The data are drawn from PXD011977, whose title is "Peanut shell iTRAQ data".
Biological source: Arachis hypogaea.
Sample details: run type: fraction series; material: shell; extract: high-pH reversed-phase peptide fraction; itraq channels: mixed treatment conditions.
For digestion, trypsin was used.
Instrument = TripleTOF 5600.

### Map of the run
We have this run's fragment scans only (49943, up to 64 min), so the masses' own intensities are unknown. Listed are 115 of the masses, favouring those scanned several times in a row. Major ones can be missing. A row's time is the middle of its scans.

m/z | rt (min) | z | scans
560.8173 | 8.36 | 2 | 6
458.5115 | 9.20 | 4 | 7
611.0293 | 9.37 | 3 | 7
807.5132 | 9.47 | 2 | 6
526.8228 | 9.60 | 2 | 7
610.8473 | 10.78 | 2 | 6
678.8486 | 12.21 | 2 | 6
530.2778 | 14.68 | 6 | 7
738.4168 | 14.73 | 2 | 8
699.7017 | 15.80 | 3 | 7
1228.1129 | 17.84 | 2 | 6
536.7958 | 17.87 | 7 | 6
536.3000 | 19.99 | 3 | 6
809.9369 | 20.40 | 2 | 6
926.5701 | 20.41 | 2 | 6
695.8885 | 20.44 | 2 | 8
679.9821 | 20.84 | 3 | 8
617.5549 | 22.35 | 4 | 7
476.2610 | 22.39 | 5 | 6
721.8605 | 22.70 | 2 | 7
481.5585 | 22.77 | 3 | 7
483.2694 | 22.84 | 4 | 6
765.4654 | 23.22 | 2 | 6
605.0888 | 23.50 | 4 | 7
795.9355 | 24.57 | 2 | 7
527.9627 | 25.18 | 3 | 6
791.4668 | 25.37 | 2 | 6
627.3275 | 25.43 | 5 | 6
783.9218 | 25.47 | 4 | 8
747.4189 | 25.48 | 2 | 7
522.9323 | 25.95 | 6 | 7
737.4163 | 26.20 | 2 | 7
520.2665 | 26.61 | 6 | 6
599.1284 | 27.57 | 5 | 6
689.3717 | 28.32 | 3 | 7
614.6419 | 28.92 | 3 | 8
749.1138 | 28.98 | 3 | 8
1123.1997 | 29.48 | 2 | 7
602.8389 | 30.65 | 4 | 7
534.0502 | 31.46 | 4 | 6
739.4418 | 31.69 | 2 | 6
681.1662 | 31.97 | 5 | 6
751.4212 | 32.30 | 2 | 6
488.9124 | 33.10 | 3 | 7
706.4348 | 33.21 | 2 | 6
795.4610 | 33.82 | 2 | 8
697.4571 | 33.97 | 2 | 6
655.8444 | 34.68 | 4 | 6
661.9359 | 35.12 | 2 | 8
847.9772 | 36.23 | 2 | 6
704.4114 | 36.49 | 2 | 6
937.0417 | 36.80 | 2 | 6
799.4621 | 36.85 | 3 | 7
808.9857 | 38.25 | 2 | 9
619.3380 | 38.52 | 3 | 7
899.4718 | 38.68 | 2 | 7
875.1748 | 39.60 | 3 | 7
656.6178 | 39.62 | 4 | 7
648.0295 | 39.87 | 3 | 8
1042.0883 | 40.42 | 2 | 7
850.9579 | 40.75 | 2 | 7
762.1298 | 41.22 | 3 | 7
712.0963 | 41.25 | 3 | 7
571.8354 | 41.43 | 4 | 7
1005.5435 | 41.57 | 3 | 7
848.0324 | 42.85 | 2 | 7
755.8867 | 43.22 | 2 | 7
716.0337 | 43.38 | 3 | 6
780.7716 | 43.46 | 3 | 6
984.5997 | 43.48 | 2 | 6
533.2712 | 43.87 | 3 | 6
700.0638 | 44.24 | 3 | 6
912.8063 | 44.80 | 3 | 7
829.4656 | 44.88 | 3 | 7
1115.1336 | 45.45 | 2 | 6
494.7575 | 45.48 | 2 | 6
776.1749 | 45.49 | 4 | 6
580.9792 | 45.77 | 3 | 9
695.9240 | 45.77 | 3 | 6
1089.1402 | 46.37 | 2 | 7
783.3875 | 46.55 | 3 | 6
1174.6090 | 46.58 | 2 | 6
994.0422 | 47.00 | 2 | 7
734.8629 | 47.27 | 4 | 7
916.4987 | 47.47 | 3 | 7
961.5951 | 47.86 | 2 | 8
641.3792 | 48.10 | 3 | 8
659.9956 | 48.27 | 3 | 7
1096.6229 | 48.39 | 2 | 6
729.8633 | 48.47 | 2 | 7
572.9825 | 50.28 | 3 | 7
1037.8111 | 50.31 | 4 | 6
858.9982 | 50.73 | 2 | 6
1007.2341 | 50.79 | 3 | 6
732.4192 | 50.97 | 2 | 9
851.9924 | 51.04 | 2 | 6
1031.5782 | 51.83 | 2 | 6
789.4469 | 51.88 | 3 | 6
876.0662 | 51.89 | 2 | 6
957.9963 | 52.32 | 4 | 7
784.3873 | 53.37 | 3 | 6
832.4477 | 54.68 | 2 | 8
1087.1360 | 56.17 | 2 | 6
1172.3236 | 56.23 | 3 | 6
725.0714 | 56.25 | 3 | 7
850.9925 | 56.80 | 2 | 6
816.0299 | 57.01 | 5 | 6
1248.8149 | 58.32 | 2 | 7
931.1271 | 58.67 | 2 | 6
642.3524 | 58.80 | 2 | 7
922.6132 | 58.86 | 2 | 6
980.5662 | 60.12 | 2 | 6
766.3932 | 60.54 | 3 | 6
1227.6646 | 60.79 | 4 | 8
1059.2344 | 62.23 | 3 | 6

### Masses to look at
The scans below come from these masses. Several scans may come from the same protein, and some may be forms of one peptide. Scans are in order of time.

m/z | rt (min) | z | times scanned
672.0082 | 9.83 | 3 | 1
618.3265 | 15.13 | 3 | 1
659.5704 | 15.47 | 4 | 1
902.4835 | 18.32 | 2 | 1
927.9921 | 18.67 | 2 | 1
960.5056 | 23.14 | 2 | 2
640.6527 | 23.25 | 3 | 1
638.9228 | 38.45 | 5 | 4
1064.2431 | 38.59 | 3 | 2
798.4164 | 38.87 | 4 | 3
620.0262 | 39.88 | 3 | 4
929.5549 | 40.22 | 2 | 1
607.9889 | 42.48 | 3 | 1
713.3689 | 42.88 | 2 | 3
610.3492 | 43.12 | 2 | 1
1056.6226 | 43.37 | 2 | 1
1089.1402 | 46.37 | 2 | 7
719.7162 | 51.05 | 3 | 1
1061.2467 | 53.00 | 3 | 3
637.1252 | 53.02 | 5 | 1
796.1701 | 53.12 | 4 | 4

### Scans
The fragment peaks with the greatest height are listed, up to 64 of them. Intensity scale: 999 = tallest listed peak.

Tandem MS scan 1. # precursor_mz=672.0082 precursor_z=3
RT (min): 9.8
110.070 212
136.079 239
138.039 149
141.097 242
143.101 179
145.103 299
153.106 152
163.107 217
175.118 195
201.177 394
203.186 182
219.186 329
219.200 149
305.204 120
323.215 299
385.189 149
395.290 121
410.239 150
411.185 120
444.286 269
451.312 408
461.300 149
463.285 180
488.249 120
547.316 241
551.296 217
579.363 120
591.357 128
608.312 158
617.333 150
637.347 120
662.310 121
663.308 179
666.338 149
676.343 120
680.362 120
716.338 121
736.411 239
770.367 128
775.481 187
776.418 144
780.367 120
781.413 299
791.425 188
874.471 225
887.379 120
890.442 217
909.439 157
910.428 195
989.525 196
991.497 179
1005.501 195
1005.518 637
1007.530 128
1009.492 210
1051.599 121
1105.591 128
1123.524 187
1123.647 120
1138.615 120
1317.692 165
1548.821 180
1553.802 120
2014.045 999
Possible identities:
#1 [+304.2054]-RLNSDDVETQ[+0.9840]YAAAR, 75%
#2 [+304.2054]-RLNSDDVETQYAAAR at M+1, 10%
Protein: Proline iminopeptidase (Ahy_B10g100816, A0A444WXU4)
Fragment assignments for the first candidate: [(1005.52, "b6"), (551.30, "y5"), (1009.49, "y9"), (175.12, "y1"), (910.43, "y8"), (775.48, "b4"), (663.31, "y6-NH3"), (991.50, "y9-H2O"), (608.31, "b8-H2O++"), (617.33, "b8++"), (666.34, "prec-NH3+++")]

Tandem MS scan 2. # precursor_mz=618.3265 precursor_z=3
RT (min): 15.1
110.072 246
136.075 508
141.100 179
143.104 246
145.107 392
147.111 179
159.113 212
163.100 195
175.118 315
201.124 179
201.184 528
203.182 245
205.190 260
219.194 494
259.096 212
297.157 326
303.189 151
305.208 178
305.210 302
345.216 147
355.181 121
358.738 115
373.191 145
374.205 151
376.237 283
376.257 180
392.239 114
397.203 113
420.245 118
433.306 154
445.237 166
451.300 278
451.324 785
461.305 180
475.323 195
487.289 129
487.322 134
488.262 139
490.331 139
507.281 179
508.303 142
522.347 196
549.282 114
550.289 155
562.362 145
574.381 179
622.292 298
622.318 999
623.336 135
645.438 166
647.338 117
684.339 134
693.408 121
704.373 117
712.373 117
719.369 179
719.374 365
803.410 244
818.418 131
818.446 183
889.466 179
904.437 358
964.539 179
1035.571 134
Possible identities:
#1 [+304.2054]-AMDPVAAAENQK[+304.2054], 99%
Protein: Membrane insertase YidC/Oxa/ALB C-terminal domain-containing protein (Ahy_A03g011631, A0A445DRE5)
Fragment assignments: [(622.32, "b3"), (451.32, "y1"), (818.45, "b5"), (376.26, "b1"), (507.28, "b2"), (719.37, "b4"), (889.47, "b6"), (964.54, "y6"), (433.31, "y1-H2O"), (1035.57, "y7"), (693.41, "y3")]

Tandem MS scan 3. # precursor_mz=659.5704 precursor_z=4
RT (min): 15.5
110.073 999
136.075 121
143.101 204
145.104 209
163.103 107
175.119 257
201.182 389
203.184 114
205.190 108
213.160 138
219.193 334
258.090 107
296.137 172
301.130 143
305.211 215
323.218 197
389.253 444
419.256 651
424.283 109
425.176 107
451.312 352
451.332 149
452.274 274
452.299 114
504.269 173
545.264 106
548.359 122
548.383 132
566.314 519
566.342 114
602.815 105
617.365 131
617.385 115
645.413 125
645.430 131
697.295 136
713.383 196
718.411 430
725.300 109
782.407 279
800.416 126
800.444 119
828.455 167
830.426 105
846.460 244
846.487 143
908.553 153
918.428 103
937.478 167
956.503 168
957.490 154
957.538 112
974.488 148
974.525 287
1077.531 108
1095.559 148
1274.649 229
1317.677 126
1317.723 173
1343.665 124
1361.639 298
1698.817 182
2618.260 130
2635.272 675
Possible identities:
#1 [+304.2054]-FNFSHGTHEYHQQTLDTLR, 99%
Protein: Pyruvate kinase (Ahy_A05g023588, A0A445D3V5)
Fragment assignments: [(110.07, "immonium H"), (2635.27, "prec"), (566.31, "b2"), (389.25, "y3"), (718.41, "y6"), (1361.64, "b9"), (974.53, "y8"), (782.41, "b4-H2O"), (452.27, "b1"), (175.12, "y1"), (846.46, "y7"), (1274.65, "y10"), (305.21, "whole tag"), (713.38, "b3"), (1698.82, "y14"), (504.27, "y4"), (956.50, "y8-H2O"), (937.48, "b5"), (828.46, "y7-H2O"), (957.49, "y8-NH3"), (1095.56, "b7"), (301.13, "internal-YH"), (617.37, "y5"), (800.42, "b4"), (1343.67, "b9-H2O"), (136.08, "immonium Y"), (424.28, "a1"), (1077.53, "b7-H2O"), (425.18, "internal-GTHE"), (918.43, "y15++")]

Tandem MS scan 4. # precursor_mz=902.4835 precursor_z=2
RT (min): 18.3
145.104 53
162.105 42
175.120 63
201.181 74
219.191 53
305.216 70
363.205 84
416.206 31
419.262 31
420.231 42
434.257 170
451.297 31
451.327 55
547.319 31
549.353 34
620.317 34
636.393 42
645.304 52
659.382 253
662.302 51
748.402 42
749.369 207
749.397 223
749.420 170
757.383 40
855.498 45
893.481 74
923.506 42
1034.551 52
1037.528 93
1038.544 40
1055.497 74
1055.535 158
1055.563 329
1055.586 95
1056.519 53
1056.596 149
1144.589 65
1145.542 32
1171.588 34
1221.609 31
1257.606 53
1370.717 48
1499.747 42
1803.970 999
Possible identities:
#1 [+304.2054]-ELSDPPSDGISNLR, 90%
Protein: Mitotic checkpoint protein (Ahy_B09g100011, A0A444XVH5)
Fragment assignments: [(659.38, "y6"), (749.40, "b4"), (434.26, "b1"), (1055.54, "y10"), (1037.53, "y10-H2O"), (893.48, "prec-H2O++"), (175.12, "y1"), (1257.61, "y12"), (1370.72, "y13"), (757.38, "y7-NH3"), (1145.54, "b8")]

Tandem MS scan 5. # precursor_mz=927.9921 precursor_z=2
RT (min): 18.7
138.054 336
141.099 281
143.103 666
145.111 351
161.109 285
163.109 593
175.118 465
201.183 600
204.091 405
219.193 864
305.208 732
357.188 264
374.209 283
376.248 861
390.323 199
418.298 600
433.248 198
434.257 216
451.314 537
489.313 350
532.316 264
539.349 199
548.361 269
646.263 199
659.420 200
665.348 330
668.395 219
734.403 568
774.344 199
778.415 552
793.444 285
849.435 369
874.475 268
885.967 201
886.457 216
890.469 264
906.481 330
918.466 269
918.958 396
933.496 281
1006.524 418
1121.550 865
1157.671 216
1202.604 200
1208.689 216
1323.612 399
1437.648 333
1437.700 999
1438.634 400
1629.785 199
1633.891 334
Possible identities:
#1 [+304.2054]-LNSDDVEIQYGAAR, 99%
Protein: a variant or close relative of Proline iminopeptidase (Ahy_B10g100816, A0A444WXU4)
Fragment assignments: [(1121.55, "y10"), (305.21, "whole tag"), (418.30, "b1"), (734.40, "b4"), (778.42, "y7"), (175.12, "y1"), (1006.52, "y9"), (1323.61, "y12"), (918.96, "prec-H2O++"), (849.44, "b5"), (1437.65, "y13"), (665.35, "y6"), (374.21, "y4"), (357.19, "y4-NH3")]

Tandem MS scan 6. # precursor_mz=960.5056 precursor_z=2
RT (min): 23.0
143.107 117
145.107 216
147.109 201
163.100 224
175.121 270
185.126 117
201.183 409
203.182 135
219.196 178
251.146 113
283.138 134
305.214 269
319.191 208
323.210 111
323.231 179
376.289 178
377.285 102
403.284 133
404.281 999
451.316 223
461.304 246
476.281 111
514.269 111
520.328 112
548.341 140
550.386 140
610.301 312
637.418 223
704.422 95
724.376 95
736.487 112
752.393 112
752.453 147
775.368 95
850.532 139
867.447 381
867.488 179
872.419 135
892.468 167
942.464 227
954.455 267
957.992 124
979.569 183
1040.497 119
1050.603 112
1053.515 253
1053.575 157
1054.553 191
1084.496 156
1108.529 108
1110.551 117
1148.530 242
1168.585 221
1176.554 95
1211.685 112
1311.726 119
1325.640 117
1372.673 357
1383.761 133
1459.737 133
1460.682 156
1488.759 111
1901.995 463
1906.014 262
Possible identities:
#1 [+304.2054]-VGSGFDVSSAVYGSQR, 90%
Protein: phosphomevalonate kinase (Ahy_A07g034055, A0A445CAU7)
Fragment assignments: [(404.28, "b1"), (867.45, "b6"), (1372.67, "y13"), (610.30, "y5"), (175.12, "y1"), (305.21, "whole tag"), (954.46, "y9"), (1053.52, "y10"), (461.30, "b2"), (376.29, "a1"), (548.34, "b3")]

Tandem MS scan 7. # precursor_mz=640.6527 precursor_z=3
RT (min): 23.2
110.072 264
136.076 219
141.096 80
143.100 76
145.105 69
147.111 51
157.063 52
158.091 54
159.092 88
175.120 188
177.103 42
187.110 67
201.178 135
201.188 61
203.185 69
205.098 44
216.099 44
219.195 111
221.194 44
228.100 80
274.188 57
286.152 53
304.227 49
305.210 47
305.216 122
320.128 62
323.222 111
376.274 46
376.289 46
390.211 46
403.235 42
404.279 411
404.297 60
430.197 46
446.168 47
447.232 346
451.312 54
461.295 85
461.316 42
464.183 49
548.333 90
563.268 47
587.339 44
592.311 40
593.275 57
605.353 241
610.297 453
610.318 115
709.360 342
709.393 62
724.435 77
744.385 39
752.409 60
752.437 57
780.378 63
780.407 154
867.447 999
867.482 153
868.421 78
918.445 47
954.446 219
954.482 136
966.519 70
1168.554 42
Same neutral mass as scan 6, in a different charge state and at about the same time. The peaks in common include that scan's b1, b2, b3, b6, y1 and y5.
Possible identities:
#1 [+304.2054]-VGSGFDVSSAVYGSQR, 99%
Protein: phosphomevalonate kinase (Ahy_A07g034055, A0A445CAU7)
Fragment assignments: [(867.45, "b6"), (610.30, "y5"), (404.28, "b1"), (447.23, "y4"), (709.36, "y6"), (605.35, "b4"), (136.08, "immonium Y"), (175.12, "y1"), (780.41, "y7"), (954.48, "y9"), (548.33, "b3"), (461.30, "b2"), (724.44, "a5"), (966.52, "b7"), (593.28, "y5-NH3"), (752.44, "b5"), (158.09, "y1-NH3"), (286.15, "y2-NH3"), (376.29, "a1"), (390.21, "y3"), (430.20, "y4-NH3"), (587.34, "b4-H2O"), (216.10, "internal-SQ"), (205.10, "internal-GF"), (1168.55, "y11"), (177.10, "internal-GF-CO")]

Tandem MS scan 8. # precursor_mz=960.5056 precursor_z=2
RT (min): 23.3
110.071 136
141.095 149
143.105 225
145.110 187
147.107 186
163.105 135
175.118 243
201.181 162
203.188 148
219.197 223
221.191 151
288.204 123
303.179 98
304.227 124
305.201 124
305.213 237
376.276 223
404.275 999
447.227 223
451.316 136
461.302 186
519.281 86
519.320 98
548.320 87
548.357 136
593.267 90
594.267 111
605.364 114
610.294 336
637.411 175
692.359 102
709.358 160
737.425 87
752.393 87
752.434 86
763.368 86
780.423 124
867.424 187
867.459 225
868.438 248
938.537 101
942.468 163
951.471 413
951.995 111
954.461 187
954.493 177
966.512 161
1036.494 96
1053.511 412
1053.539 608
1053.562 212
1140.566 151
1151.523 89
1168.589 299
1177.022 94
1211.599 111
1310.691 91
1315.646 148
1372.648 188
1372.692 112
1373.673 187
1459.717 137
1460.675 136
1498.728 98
Same precursor as scan 6 and at about the same time. The peaks in common include scan 6's b1, b2, b6, y1, y5, y9, y10 and y13.
Possible identities:
#1 [+304.2054]-VGSGFDVSSAVYGSQR, 99%
Protein: phosphomevalonate kinase (Ahy_A07g034055, A0A445CAU7)
Fragment assignments: [(404.28, "b1"), (1053.54, "y10"), (951.47, "prec-H2O++"), (610.29, "y5"), (175.12, "y1"), (305.21, "whole tag"), (867.46, "b6"), (447.23, "y4"), (1053.56, "b8"), (1372.65, "y13"), (867.42, "y8"), (954.46, "y9"), (461.30, "b2"), (966.51, "b7"), (709.36, "y6"), (1140.57, "b9"), (1315.65, "y12"), (605.36, "b4"), (1211.60, "b10"), (952.00, "prec-NH3++"), (303.18, "y2"), (1036.49, "y10-NH3"), (1310.69, "b11"), (593.27, "y5-NH3"), (1151.52, "y11-NH3"), (763.37, "y7-NH3"), (752.43, "b5")]

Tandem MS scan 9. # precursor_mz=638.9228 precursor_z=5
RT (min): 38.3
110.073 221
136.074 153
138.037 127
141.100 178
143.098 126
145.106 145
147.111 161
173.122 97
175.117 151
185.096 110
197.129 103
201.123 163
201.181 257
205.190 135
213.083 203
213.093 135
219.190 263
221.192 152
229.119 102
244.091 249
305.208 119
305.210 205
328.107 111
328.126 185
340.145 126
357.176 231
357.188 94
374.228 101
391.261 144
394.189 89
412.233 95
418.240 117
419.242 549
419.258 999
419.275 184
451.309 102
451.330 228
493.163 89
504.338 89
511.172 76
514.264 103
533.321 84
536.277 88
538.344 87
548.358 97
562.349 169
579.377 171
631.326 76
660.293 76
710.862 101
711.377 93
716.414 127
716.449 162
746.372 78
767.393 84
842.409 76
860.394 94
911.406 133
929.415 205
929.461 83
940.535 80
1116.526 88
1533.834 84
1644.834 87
Possible identities:
#1 [+304.2054]-NPDDGGSIIQDLQISTMFTHHQK[+304.2054], 90%
Protein: Phospholipase D (plda2, Q2HWT8)
Fragment assignments: [(419.26, "b1"), (357.18, "internal-IQD"), (110.07, "immonium H"), (929.42, "b7-H2O"), (579.38, "y2"), (562.35, "y2-NH3"), (716.45, "y3"), (391.26, "a1"), (710.86, "y9++"), (860.39, "b6"), (1644.83, "y11-NH3"), (1533.83, "y10"), (746.37, "b4"), (631.33, "b3"), (842.41, "b6-H2O")]

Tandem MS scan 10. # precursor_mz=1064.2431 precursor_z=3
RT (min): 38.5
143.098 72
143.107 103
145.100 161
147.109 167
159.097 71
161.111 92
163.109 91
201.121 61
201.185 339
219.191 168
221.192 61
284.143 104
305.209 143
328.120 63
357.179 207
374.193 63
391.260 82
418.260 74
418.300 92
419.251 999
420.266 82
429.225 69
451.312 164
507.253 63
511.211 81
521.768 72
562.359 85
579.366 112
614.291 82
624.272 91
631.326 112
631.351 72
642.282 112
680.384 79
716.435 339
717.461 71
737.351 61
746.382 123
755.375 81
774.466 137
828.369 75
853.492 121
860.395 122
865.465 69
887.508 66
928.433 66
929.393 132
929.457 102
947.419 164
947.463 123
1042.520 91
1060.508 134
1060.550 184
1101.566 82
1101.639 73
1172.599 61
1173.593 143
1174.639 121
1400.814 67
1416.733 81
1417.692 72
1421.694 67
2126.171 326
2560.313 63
The same neutral mass as scan 9, in a different charge state and at about the same time. Recurring here: scan 9's b1, b3, b6, y2 and y3.
Possible identities:
#1 [+304.2054]-NPDDGGSIIQDLQISTMFTHHQK[+304.2054], 90%
Protein: Phospholipase D (plda2, Q2HWT8)
Fragment assignments: [(419.25, "b1"), (716.44, "y3"), (451.31, "y1"), (947.42, "b7"), (1173.59, "b9"), (305.21, "whole tag"), (1060.51, "b8"), (860.40, "b6"), (853.49, "y4"), (631.33, "b3"), (579.37, "y2"), (391.26, "a1"), (614.29, "b3-NH3"), (2560.31, "y20")]

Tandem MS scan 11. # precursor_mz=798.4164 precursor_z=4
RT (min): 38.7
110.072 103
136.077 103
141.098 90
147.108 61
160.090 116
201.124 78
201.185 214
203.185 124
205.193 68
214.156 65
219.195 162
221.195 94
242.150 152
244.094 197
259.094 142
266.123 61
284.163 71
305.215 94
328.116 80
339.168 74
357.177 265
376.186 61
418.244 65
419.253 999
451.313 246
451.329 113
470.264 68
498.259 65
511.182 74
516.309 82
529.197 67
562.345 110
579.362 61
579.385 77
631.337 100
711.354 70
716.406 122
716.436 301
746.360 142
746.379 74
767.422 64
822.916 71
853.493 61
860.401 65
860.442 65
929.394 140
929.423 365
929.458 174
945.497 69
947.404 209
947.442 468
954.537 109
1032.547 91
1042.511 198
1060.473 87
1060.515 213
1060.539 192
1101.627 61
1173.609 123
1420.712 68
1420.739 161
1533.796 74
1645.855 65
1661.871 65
Same neutral mass as scan 9, in a different charge state and at about the same time. Recurring here: that scan's b1, b3, b4, b6, y2 and y3.
Possible identities:
#1 [+304.2054]-NPDDGGSIIQDLQISTMFTHHQK[+304.2054], 99%
Protein: Phospholipase D (plda2, Q2HWT8)
Fragment assignments: [(419.25, "b1"), (947.44, "b7"), (929.42, "b7-H2O"), (716.44, "y3"), (357.18, "internal-IQD"), (451.31, "y1"), (1060.52, "b8"), (1042.51, "b8-H2O"), (244.09, "internal-QD"), (1420.74, "y9"), (242.15, "internal-IQ"), (746.36, "b4"), (1173.61, "b9"), (562.35, "y2-NH3"), (954.54, "y5"), (110.07, "immonium H"), (631.34, "b3"), (305.22, "whole tag"), (516.31, "b2"), (328.12, "internal-PDD"), (201.12, "internal-SI"), (579.39, "y2"), (1533.80, "y10"), (822.92, "y11-NH3++"), (945.50, "y13++"), (470.26, "internal-IIQD"), (860.40, "b6"), (1661.87, "y11"), (214.16, "internal-IQ-CO"), (767.42, "y10++"), (266.12, "internal-HQ"), (853.49, "y4"), (1101.63, "y6")]

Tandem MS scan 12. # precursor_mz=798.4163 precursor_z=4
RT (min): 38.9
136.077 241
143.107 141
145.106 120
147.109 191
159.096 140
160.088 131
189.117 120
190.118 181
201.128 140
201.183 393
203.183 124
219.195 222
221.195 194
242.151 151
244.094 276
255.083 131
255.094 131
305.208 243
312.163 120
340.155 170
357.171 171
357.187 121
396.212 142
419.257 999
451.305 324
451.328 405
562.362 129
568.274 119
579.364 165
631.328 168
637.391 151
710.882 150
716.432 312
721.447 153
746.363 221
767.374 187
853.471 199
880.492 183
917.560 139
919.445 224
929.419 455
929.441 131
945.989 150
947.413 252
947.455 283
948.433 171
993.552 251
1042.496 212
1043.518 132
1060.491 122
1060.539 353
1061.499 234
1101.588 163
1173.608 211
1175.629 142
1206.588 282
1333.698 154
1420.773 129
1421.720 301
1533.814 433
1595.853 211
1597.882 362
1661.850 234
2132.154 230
The same precursor as scan 11 and at about the same time. The peaks in common include scan 11's b1, b3, b4, b7, b9, y3, y10 and y11.
Possible identities:
#1 [+304.2054]-NPDDGGSIIQDLQISTMFTHHQK[+304.2054], 99%
Protein: Phospholipase D (plda2, Q2HWT8)
Fragment assignments: [(419.26, "b1"), (929.42, "b7-H2O"), (1533.81, "y10"), (1060.54, "b8"), (716.43, "y3"), (947.46, "b7"), (1661.85, "y11"), (919.45, "a7"), (746.36, "b4"), (1042.50, "b8-H2O"), (1173.61, "b9"), (631.33, "b3"), (1333.70, "y8"), (710.88, "y9++")]

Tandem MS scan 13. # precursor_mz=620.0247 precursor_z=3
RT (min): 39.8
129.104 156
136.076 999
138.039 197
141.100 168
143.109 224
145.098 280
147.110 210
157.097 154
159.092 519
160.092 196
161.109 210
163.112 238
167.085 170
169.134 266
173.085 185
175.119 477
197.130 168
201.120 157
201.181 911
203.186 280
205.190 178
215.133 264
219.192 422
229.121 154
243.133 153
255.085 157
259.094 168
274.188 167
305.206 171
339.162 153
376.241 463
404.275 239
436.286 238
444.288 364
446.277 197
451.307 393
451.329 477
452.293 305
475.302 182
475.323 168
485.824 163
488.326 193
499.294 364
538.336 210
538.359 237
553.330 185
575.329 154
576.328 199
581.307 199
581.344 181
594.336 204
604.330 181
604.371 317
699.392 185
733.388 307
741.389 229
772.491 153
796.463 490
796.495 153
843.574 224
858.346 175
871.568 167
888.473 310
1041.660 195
Possible identities:
#1 [+304.2054]-RIPTVVAEIETAVR, 90%
Protein: GDSL esterase/lipase (Ahy_A06g027294, A0A445CN60)
Fragment assignments: [(175.12, "y1"), (888.47, "y8"), (436.29, "b5++"), (843.57, "a5"), (594.34, "y11++"), (446.28, "y4"), (1041.66, "b7"), (699.39, "y13++"), (274.19, "y2"), (871.57, "b5"), (485.82, "b6++"), (772.49, "b4")]

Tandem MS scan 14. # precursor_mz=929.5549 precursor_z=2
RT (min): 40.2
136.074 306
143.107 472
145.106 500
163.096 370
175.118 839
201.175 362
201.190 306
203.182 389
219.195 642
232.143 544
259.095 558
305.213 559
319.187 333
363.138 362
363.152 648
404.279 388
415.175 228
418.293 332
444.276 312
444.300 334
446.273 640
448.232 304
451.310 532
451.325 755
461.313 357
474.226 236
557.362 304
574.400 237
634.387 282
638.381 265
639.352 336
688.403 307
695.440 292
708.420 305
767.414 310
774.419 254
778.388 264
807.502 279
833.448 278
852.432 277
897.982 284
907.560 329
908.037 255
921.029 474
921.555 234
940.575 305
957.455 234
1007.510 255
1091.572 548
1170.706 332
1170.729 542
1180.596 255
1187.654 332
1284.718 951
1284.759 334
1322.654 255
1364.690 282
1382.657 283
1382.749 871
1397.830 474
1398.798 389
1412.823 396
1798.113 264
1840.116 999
Possible identities:
#1 [+304.2054]-RIPTVVAEIETAVR, 90%
Protein: GDSL esterase/lipase (Ahy_A06g027294, A0A445CN60)
Fragment assignments: [(1284.72, "y12"), (175.12, "y1"), (446.27, "y4"), (305.21, "whole tag"), (921.03, "prec-NH3++"), (1412.82, "b10"), (461.31, "b1"), (1170.71, "b8"), (1187.65, "y11"), (688.40, "y6"), (557.36, "b2-NH3"), (574.40, "b2")]

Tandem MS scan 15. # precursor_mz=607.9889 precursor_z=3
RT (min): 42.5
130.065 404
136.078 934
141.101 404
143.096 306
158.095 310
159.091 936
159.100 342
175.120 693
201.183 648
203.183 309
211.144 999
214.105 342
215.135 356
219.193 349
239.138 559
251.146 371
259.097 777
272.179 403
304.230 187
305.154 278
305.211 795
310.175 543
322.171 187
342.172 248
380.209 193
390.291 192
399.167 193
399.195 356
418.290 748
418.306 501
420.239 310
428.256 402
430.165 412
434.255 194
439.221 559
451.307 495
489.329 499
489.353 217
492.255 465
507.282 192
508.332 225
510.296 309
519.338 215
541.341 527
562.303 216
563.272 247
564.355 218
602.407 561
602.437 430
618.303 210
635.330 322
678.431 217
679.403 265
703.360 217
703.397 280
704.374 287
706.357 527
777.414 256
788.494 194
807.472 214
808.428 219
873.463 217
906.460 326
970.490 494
Possible identities:
#1 [+304.2054]-LALWYEHLGM[+15.9949]IR, 95%
Protein: Phospholipase D (plda2, Q2HWT8)
Fragment assignments: [(159.09, "immonium W"), (136.08, "immonium Y"), (305.21, "whole tag"), (418.29, "b1"), (175.12, "y1"), (602.41, "b3"), (541.34, "y5-CH4SO"), (489.33, "b2"), (492.26, "y4"), (430.17, "internal-YEH"), (428.26, "y4-CH4SO"), (158.10, "y1-NH3"), (788.49, "b4"), (390.29, "a1")]

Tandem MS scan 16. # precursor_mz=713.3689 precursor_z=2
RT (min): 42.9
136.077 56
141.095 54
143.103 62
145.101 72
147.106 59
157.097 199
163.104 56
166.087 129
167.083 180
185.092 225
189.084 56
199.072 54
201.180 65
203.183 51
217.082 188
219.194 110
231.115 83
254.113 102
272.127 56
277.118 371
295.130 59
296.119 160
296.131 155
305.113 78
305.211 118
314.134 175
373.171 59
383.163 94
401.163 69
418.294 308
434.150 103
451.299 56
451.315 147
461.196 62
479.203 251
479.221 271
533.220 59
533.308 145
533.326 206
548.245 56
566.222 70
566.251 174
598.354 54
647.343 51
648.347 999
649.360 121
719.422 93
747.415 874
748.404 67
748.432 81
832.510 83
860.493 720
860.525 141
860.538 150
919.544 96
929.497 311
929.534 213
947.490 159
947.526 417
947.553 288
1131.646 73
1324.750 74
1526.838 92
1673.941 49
Possible identities:
#1 [+304.2054]-IDDVISPSEF, 99%
Protein: T-complex protein 1 subunit epsilon (Ahy_B10g101769, A0A444X0C6)
Fragment assignments: [(648.35, "b3"), (747.42, "b4"), (860.49, "b5"), (947.53, "b6"), (277.12, "y2-H2O"), (418.29, "b1"), (479.22, "y4"), (185.09, "internal-SP"), (929.53, "b6-H2O"), (533.33, "b2"), (157.10, "internal-SP-CO"), (217.08, "internal-SE"), (314.13, "internal-PSE"), (566.25, "y5"), (166.09, "y1"), (305.21, "whole tag"), (919.54, "a6"), (719.42, "a4"), (832.51, "a5"), (401.16, "internal-SPSE"), (461.20, "y4-H2O"), (295.13, "y2"), (548.25, "y5-H2O"), (199.07, "internal-SE-H2O")]

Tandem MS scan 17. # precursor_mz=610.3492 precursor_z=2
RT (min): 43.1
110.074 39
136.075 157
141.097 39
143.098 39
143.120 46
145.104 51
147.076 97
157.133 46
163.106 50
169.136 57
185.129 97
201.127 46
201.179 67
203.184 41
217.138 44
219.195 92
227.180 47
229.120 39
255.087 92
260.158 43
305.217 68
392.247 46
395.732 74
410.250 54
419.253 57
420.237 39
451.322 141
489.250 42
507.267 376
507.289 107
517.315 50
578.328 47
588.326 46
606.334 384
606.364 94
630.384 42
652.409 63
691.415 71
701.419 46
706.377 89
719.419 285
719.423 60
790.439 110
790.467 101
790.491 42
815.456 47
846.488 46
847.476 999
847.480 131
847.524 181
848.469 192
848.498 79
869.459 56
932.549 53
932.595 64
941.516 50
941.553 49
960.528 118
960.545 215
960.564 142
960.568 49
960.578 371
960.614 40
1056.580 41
Possible identities:
#1 [+304.2054]-SDVLAGIIAG, 99%
Protein: Protein HLB1 (Ahy_A09g043882, A0A445BJ77)
Fragment assignments: [(606.33, "b3"), (507.27, "b2"), (847.48, "b6"), (790.47, "b5"), (147.08, "y2"), (719.42, "b4"), (960.57, "b7"), (588.33, "b3-H2O"), (392.25, "b1"), (701.42, "b4-H2O"), (260.16, "y3")]

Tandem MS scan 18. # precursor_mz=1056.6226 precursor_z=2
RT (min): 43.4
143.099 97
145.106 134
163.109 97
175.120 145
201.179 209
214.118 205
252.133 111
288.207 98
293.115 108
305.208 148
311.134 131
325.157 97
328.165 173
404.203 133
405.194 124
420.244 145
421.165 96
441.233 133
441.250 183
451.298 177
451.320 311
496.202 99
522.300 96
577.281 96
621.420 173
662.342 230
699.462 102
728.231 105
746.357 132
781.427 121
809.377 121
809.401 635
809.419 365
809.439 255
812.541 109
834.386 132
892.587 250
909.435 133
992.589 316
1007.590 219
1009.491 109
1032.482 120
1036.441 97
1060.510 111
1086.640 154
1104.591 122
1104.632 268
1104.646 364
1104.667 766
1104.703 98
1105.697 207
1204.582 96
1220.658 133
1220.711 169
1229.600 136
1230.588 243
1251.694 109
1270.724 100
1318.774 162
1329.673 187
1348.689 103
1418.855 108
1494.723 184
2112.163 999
Possible identities:
#1 NVNLPGVVVDLPTLTEK[+304.2054], 99%
Protein: Pyruvate kinase (Ahy_A05g023588, A0A445D3V5)
Fragment assignments: [(992.59, "y6"), (451.32, "y1"), (1105.70, "y7"), (214.12, "b2"), (441.25, "b4"), (328.17, "b3"), (1220.71, "y8"), (311.13, "b3-NH3"), (1418.86, "y10")]

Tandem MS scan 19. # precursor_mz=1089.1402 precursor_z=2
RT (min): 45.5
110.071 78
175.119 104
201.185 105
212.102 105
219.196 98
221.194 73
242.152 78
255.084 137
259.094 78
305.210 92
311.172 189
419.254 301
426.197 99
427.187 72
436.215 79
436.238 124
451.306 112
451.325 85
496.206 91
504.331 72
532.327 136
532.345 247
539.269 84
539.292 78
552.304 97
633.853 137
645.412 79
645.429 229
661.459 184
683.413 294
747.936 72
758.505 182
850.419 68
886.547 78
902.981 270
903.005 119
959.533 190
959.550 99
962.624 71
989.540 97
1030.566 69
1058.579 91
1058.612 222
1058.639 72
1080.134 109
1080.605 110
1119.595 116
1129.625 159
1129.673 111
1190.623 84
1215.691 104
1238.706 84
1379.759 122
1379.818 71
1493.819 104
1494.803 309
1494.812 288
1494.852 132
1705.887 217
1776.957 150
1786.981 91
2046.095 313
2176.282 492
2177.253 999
Possible identities:
#1 [+304.2054]-LNDDNLLLSTLPLK[+304.2054], 90%
Protein: protein-serine/threonine phosphatase (Ahy_B03g062361, A0A444ZUD6)
Fragment assignments: [(532.35, "b2"), (661.46, "y3"), (1080.13, "prec-H2O++"), (1215.69, "b8"), (989.54, "b6"), (451.33, "y1"), (962.62, "y6")]

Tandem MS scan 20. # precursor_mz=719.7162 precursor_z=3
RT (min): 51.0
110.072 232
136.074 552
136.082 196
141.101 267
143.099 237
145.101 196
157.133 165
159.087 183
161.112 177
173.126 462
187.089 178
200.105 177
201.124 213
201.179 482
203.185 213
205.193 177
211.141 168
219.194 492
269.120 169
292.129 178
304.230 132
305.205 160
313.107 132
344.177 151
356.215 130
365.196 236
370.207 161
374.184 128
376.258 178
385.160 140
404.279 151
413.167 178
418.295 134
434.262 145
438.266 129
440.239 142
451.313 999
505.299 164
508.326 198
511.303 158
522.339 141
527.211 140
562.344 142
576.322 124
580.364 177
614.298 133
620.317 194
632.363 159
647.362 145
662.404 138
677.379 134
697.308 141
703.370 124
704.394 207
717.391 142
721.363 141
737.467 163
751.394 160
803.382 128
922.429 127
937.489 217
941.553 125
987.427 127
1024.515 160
Possible identities: unknown

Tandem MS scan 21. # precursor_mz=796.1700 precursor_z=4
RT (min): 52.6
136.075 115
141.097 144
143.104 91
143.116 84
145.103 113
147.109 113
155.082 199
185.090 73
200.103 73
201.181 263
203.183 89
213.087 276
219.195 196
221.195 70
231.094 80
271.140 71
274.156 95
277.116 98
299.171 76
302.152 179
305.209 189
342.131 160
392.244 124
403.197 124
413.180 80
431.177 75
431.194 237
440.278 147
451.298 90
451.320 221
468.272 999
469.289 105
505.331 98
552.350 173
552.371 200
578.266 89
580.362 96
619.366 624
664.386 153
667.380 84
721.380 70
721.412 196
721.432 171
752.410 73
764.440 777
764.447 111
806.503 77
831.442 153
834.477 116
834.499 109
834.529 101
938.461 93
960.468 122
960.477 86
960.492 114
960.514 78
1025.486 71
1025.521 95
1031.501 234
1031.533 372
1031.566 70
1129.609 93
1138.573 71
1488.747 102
Possible identities:
#1 [+304.2054]-YPVGISGDGTVTELPGFEFFPDTK[+304.2054], 90%
Protein: Phospholipase D (plda2, Q2HWT8)
Fragment assignments: [(468.27, "b1"), (451.32, "y1"), (552.37, "y2"), (721.41, "b4"), (305.21, "whole tag"), (664.39, "b3"), (440.28, "a1"), (136.08, "immonium Y"), (764.45, "y4"), (834.50, "b5"), (1488.75, "y10"), (667.38, "y3"), (806.50, "a5")]

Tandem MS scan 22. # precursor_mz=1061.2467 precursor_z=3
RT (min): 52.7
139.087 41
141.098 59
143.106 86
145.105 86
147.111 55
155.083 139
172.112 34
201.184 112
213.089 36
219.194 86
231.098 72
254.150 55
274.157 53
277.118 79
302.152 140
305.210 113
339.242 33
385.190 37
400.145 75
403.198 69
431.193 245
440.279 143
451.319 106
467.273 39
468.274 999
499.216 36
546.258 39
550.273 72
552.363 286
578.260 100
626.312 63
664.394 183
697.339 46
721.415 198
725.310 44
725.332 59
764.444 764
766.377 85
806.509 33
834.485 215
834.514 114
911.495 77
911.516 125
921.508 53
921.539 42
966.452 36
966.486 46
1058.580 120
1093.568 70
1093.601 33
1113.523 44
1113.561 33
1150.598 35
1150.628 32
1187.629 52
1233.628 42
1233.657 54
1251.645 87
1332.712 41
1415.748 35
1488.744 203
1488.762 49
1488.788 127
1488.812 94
The same neutral mass as scan 21, in a different charge state and at about the same time. The peaks in common include that scan's b1, b3, b4, y1, y2, y4 and y10.
Possible identities:
#1 [+304.2054]-YPVGISGDGTVTELPGFEFFPDTK[+304.2054], 99%
Protein: Phospholipase D (plda2, Q2HWT8)
Fragment assignments: [(468.27, "b1"), (764.44, "y4"), (552.36, "y2"), (431.19, "internal-PGFE"), (721.42, "b4"), (664.39, "b3"), (440.28, "a1"), (155.08, "internal-PG"), (911.52, "y5"), (1058.58, "y6"), (305.21, "whole tag"), (451.32, "y1"), (578.26, "internal-PGFEF"), (1251.65, "b10"), (277.12, "internal-FE"), (231.10, "internal-TE"), (1093.57, "b8"), (254.15, "internal-PVG"), (1187.63, "y7"), (1488.76, "y10"), (1233.63, "b10-H2O"), (921.54, "b6"), (1332.71, "b11-H2O"), (1150.60, "b9")]

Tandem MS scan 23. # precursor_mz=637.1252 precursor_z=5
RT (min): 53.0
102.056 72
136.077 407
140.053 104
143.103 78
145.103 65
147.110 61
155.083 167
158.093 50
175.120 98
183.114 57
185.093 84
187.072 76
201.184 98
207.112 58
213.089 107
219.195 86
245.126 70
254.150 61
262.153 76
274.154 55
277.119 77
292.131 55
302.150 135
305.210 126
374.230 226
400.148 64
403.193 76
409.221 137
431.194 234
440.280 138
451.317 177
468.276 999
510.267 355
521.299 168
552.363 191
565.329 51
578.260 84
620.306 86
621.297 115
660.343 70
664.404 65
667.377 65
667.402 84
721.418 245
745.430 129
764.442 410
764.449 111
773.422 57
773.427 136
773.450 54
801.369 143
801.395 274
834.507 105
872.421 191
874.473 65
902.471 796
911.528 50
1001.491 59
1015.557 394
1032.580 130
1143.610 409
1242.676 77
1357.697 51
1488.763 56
The same neutral mass as scan 21, at another charge and at about the same time. Shared peaks include that scan's b1, b4, b5, y1, y2, y4 and y10.
Possible identities:
#1 [+304.2054]-YPVGISGDGTVTELPGFEFFPDTK[+304.2054], 90%
Protein: Phospholipase D (plda2, Q2HWT8)
Fragment assignments: [(468.28, "b1"), (136.08, "immonium Y"), (721.42, "b4"), (431.19, "internal-PGFE"), (552.36, "y2"), (451.32, "y1"), (440.28, "a1"), (302.15, "internal-PGF"), (305.21, "whole tag"), (764.45, "y4"), (834.51, "b5"), (578.26, "internal-PGFEF"), (667.40, "y3"), (102.06, "immonium E"), (664.40, "b3"), (254.15, "internal-PVG"), (1488.76, "y10"), (565.33, "b2"), (1357.70, "y23++"), (911.53, "y5")]

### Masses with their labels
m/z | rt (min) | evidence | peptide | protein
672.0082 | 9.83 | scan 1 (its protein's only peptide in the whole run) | [+304.2054]-RLNSDDVETQ[+0.9840]YAAAR (uncertain) | Proline iminopeptidase (A0A444WXU4) (rests on one peptide)
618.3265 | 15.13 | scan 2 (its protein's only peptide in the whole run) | [+304.2054]-AMDPVAAAENQK[+304.2054] | Membrane insertase YidC/Oxa/ALB C-terminal domain-containing protein (A0A445DRE5) (rests on one peptide)
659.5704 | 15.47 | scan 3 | [+304.2054]-FNFSHGTHEYHQQTLDTLR | Pyruvate kinase (A0A445D3V5)
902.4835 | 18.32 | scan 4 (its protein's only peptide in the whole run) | [+304.2054]-ELSDPPSDGISNLR | Mitotic checkpoint protein (A0A444XVH5) (rests on one peptide)
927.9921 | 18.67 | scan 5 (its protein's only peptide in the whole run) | [+304.2054]-LNSDDVEIQYGAAR | a variant or close relative of Proline iminopeptidase (A0A444WXU4) (rests on one peptide)
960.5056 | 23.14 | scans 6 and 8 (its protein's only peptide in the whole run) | [+304.2054]-VGSGFDVSSAVYGSQR | phosphomevalonate kinase (A0A445CAU7) (rests on one peptide)
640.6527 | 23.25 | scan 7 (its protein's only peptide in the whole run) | [+304.2054]-VGSGFDVSSAVYGSQR | phosphomevalonate kinase (A0A445CAU7) (rests on one peptide)
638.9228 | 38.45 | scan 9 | [+304.2054]-NPDDGGSIIQDLQISTMFTHHQK[+304.2054] | plda2
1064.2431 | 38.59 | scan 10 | [+304.2054]-NPDDGGSIIQDLQISTMFTHHQK[+304.2054] | plda2
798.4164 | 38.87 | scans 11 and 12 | [+304.2054]-NPDDGGSIIQDLQISTMFTHHQK[+304.2054] | plda2
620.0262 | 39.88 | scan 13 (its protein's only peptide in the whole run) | [+304.2054]-RIPTVVAEIETAVR | GDSL esterase/lipase (A0A445CN60) (rests on one peptide)
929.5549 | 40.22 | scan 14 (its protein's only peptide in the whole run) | [+304.2054]-RIPTVVAEIETAVR | GDSL esterase/lipase (A0A445CN60) (rests on one peptide)
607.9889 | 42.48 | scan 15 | [+304.2054]-LALWYEHLGM[+15.9949]IR | plda2
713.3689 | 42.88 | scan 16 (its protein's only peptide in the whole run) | [+304.2054]-IDDVISPSEF | T-complex protein 1 subunit epsilon (A0A444X0C6) (rests on one peptide)
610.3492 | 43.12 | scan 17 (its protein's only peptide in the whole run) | [+304.2054]-SDVLAGIIAG | Protein HLB1 (A0A445BJ77) (rests on one peptide)
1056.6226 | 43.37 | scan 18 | NVNLPGVVVDLPTLTEK[+304.2054] | Pyruvate kinase (A0A445D3V5)
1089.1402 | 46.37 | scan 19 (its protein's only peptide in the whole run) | [+304.2054]-LNDDNLLLSTLPLK[+304.2054] | protein-serine/threonine phosphatase (A0A444ZUD6) (rests on one peptide)
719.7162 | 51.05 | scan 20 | unassigned | -
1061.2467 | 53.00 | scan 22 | [+304.2054]-YPVGISGDGTVTELPGFEFFPDTK[+304.2054] | plda2
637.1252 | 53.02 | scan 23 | [+304.2054]-YPVGISGDGTVTELPGFEFFPDTK[+304.2054] | plda2
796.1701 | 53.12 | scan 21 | [+304.2054]-YPVGISGDGTVTELPGFEFFPDTK[+304.2054] | plda2

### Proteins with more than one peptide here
- Scans 1 and 5: 2 peptides of Proline iminopeptidase (Ahy_B10g100816, A0A444WXU4) or of its close relatives.
- Scans 3 and 18: 2 peptides of Pyruvate kinase (Ahy_A05g023588, A0A445D3V5). These scans cover residues 51-69 and 177-193 of its 510 residues.
- Scans 9, 10, 11, 12, 15, 21, 22 and 23: 3 peptides of Phospholipase D (plda2, Q2HWT8). These scans cover residues 310-332, 714-725 and 767-790 of its 807 residues.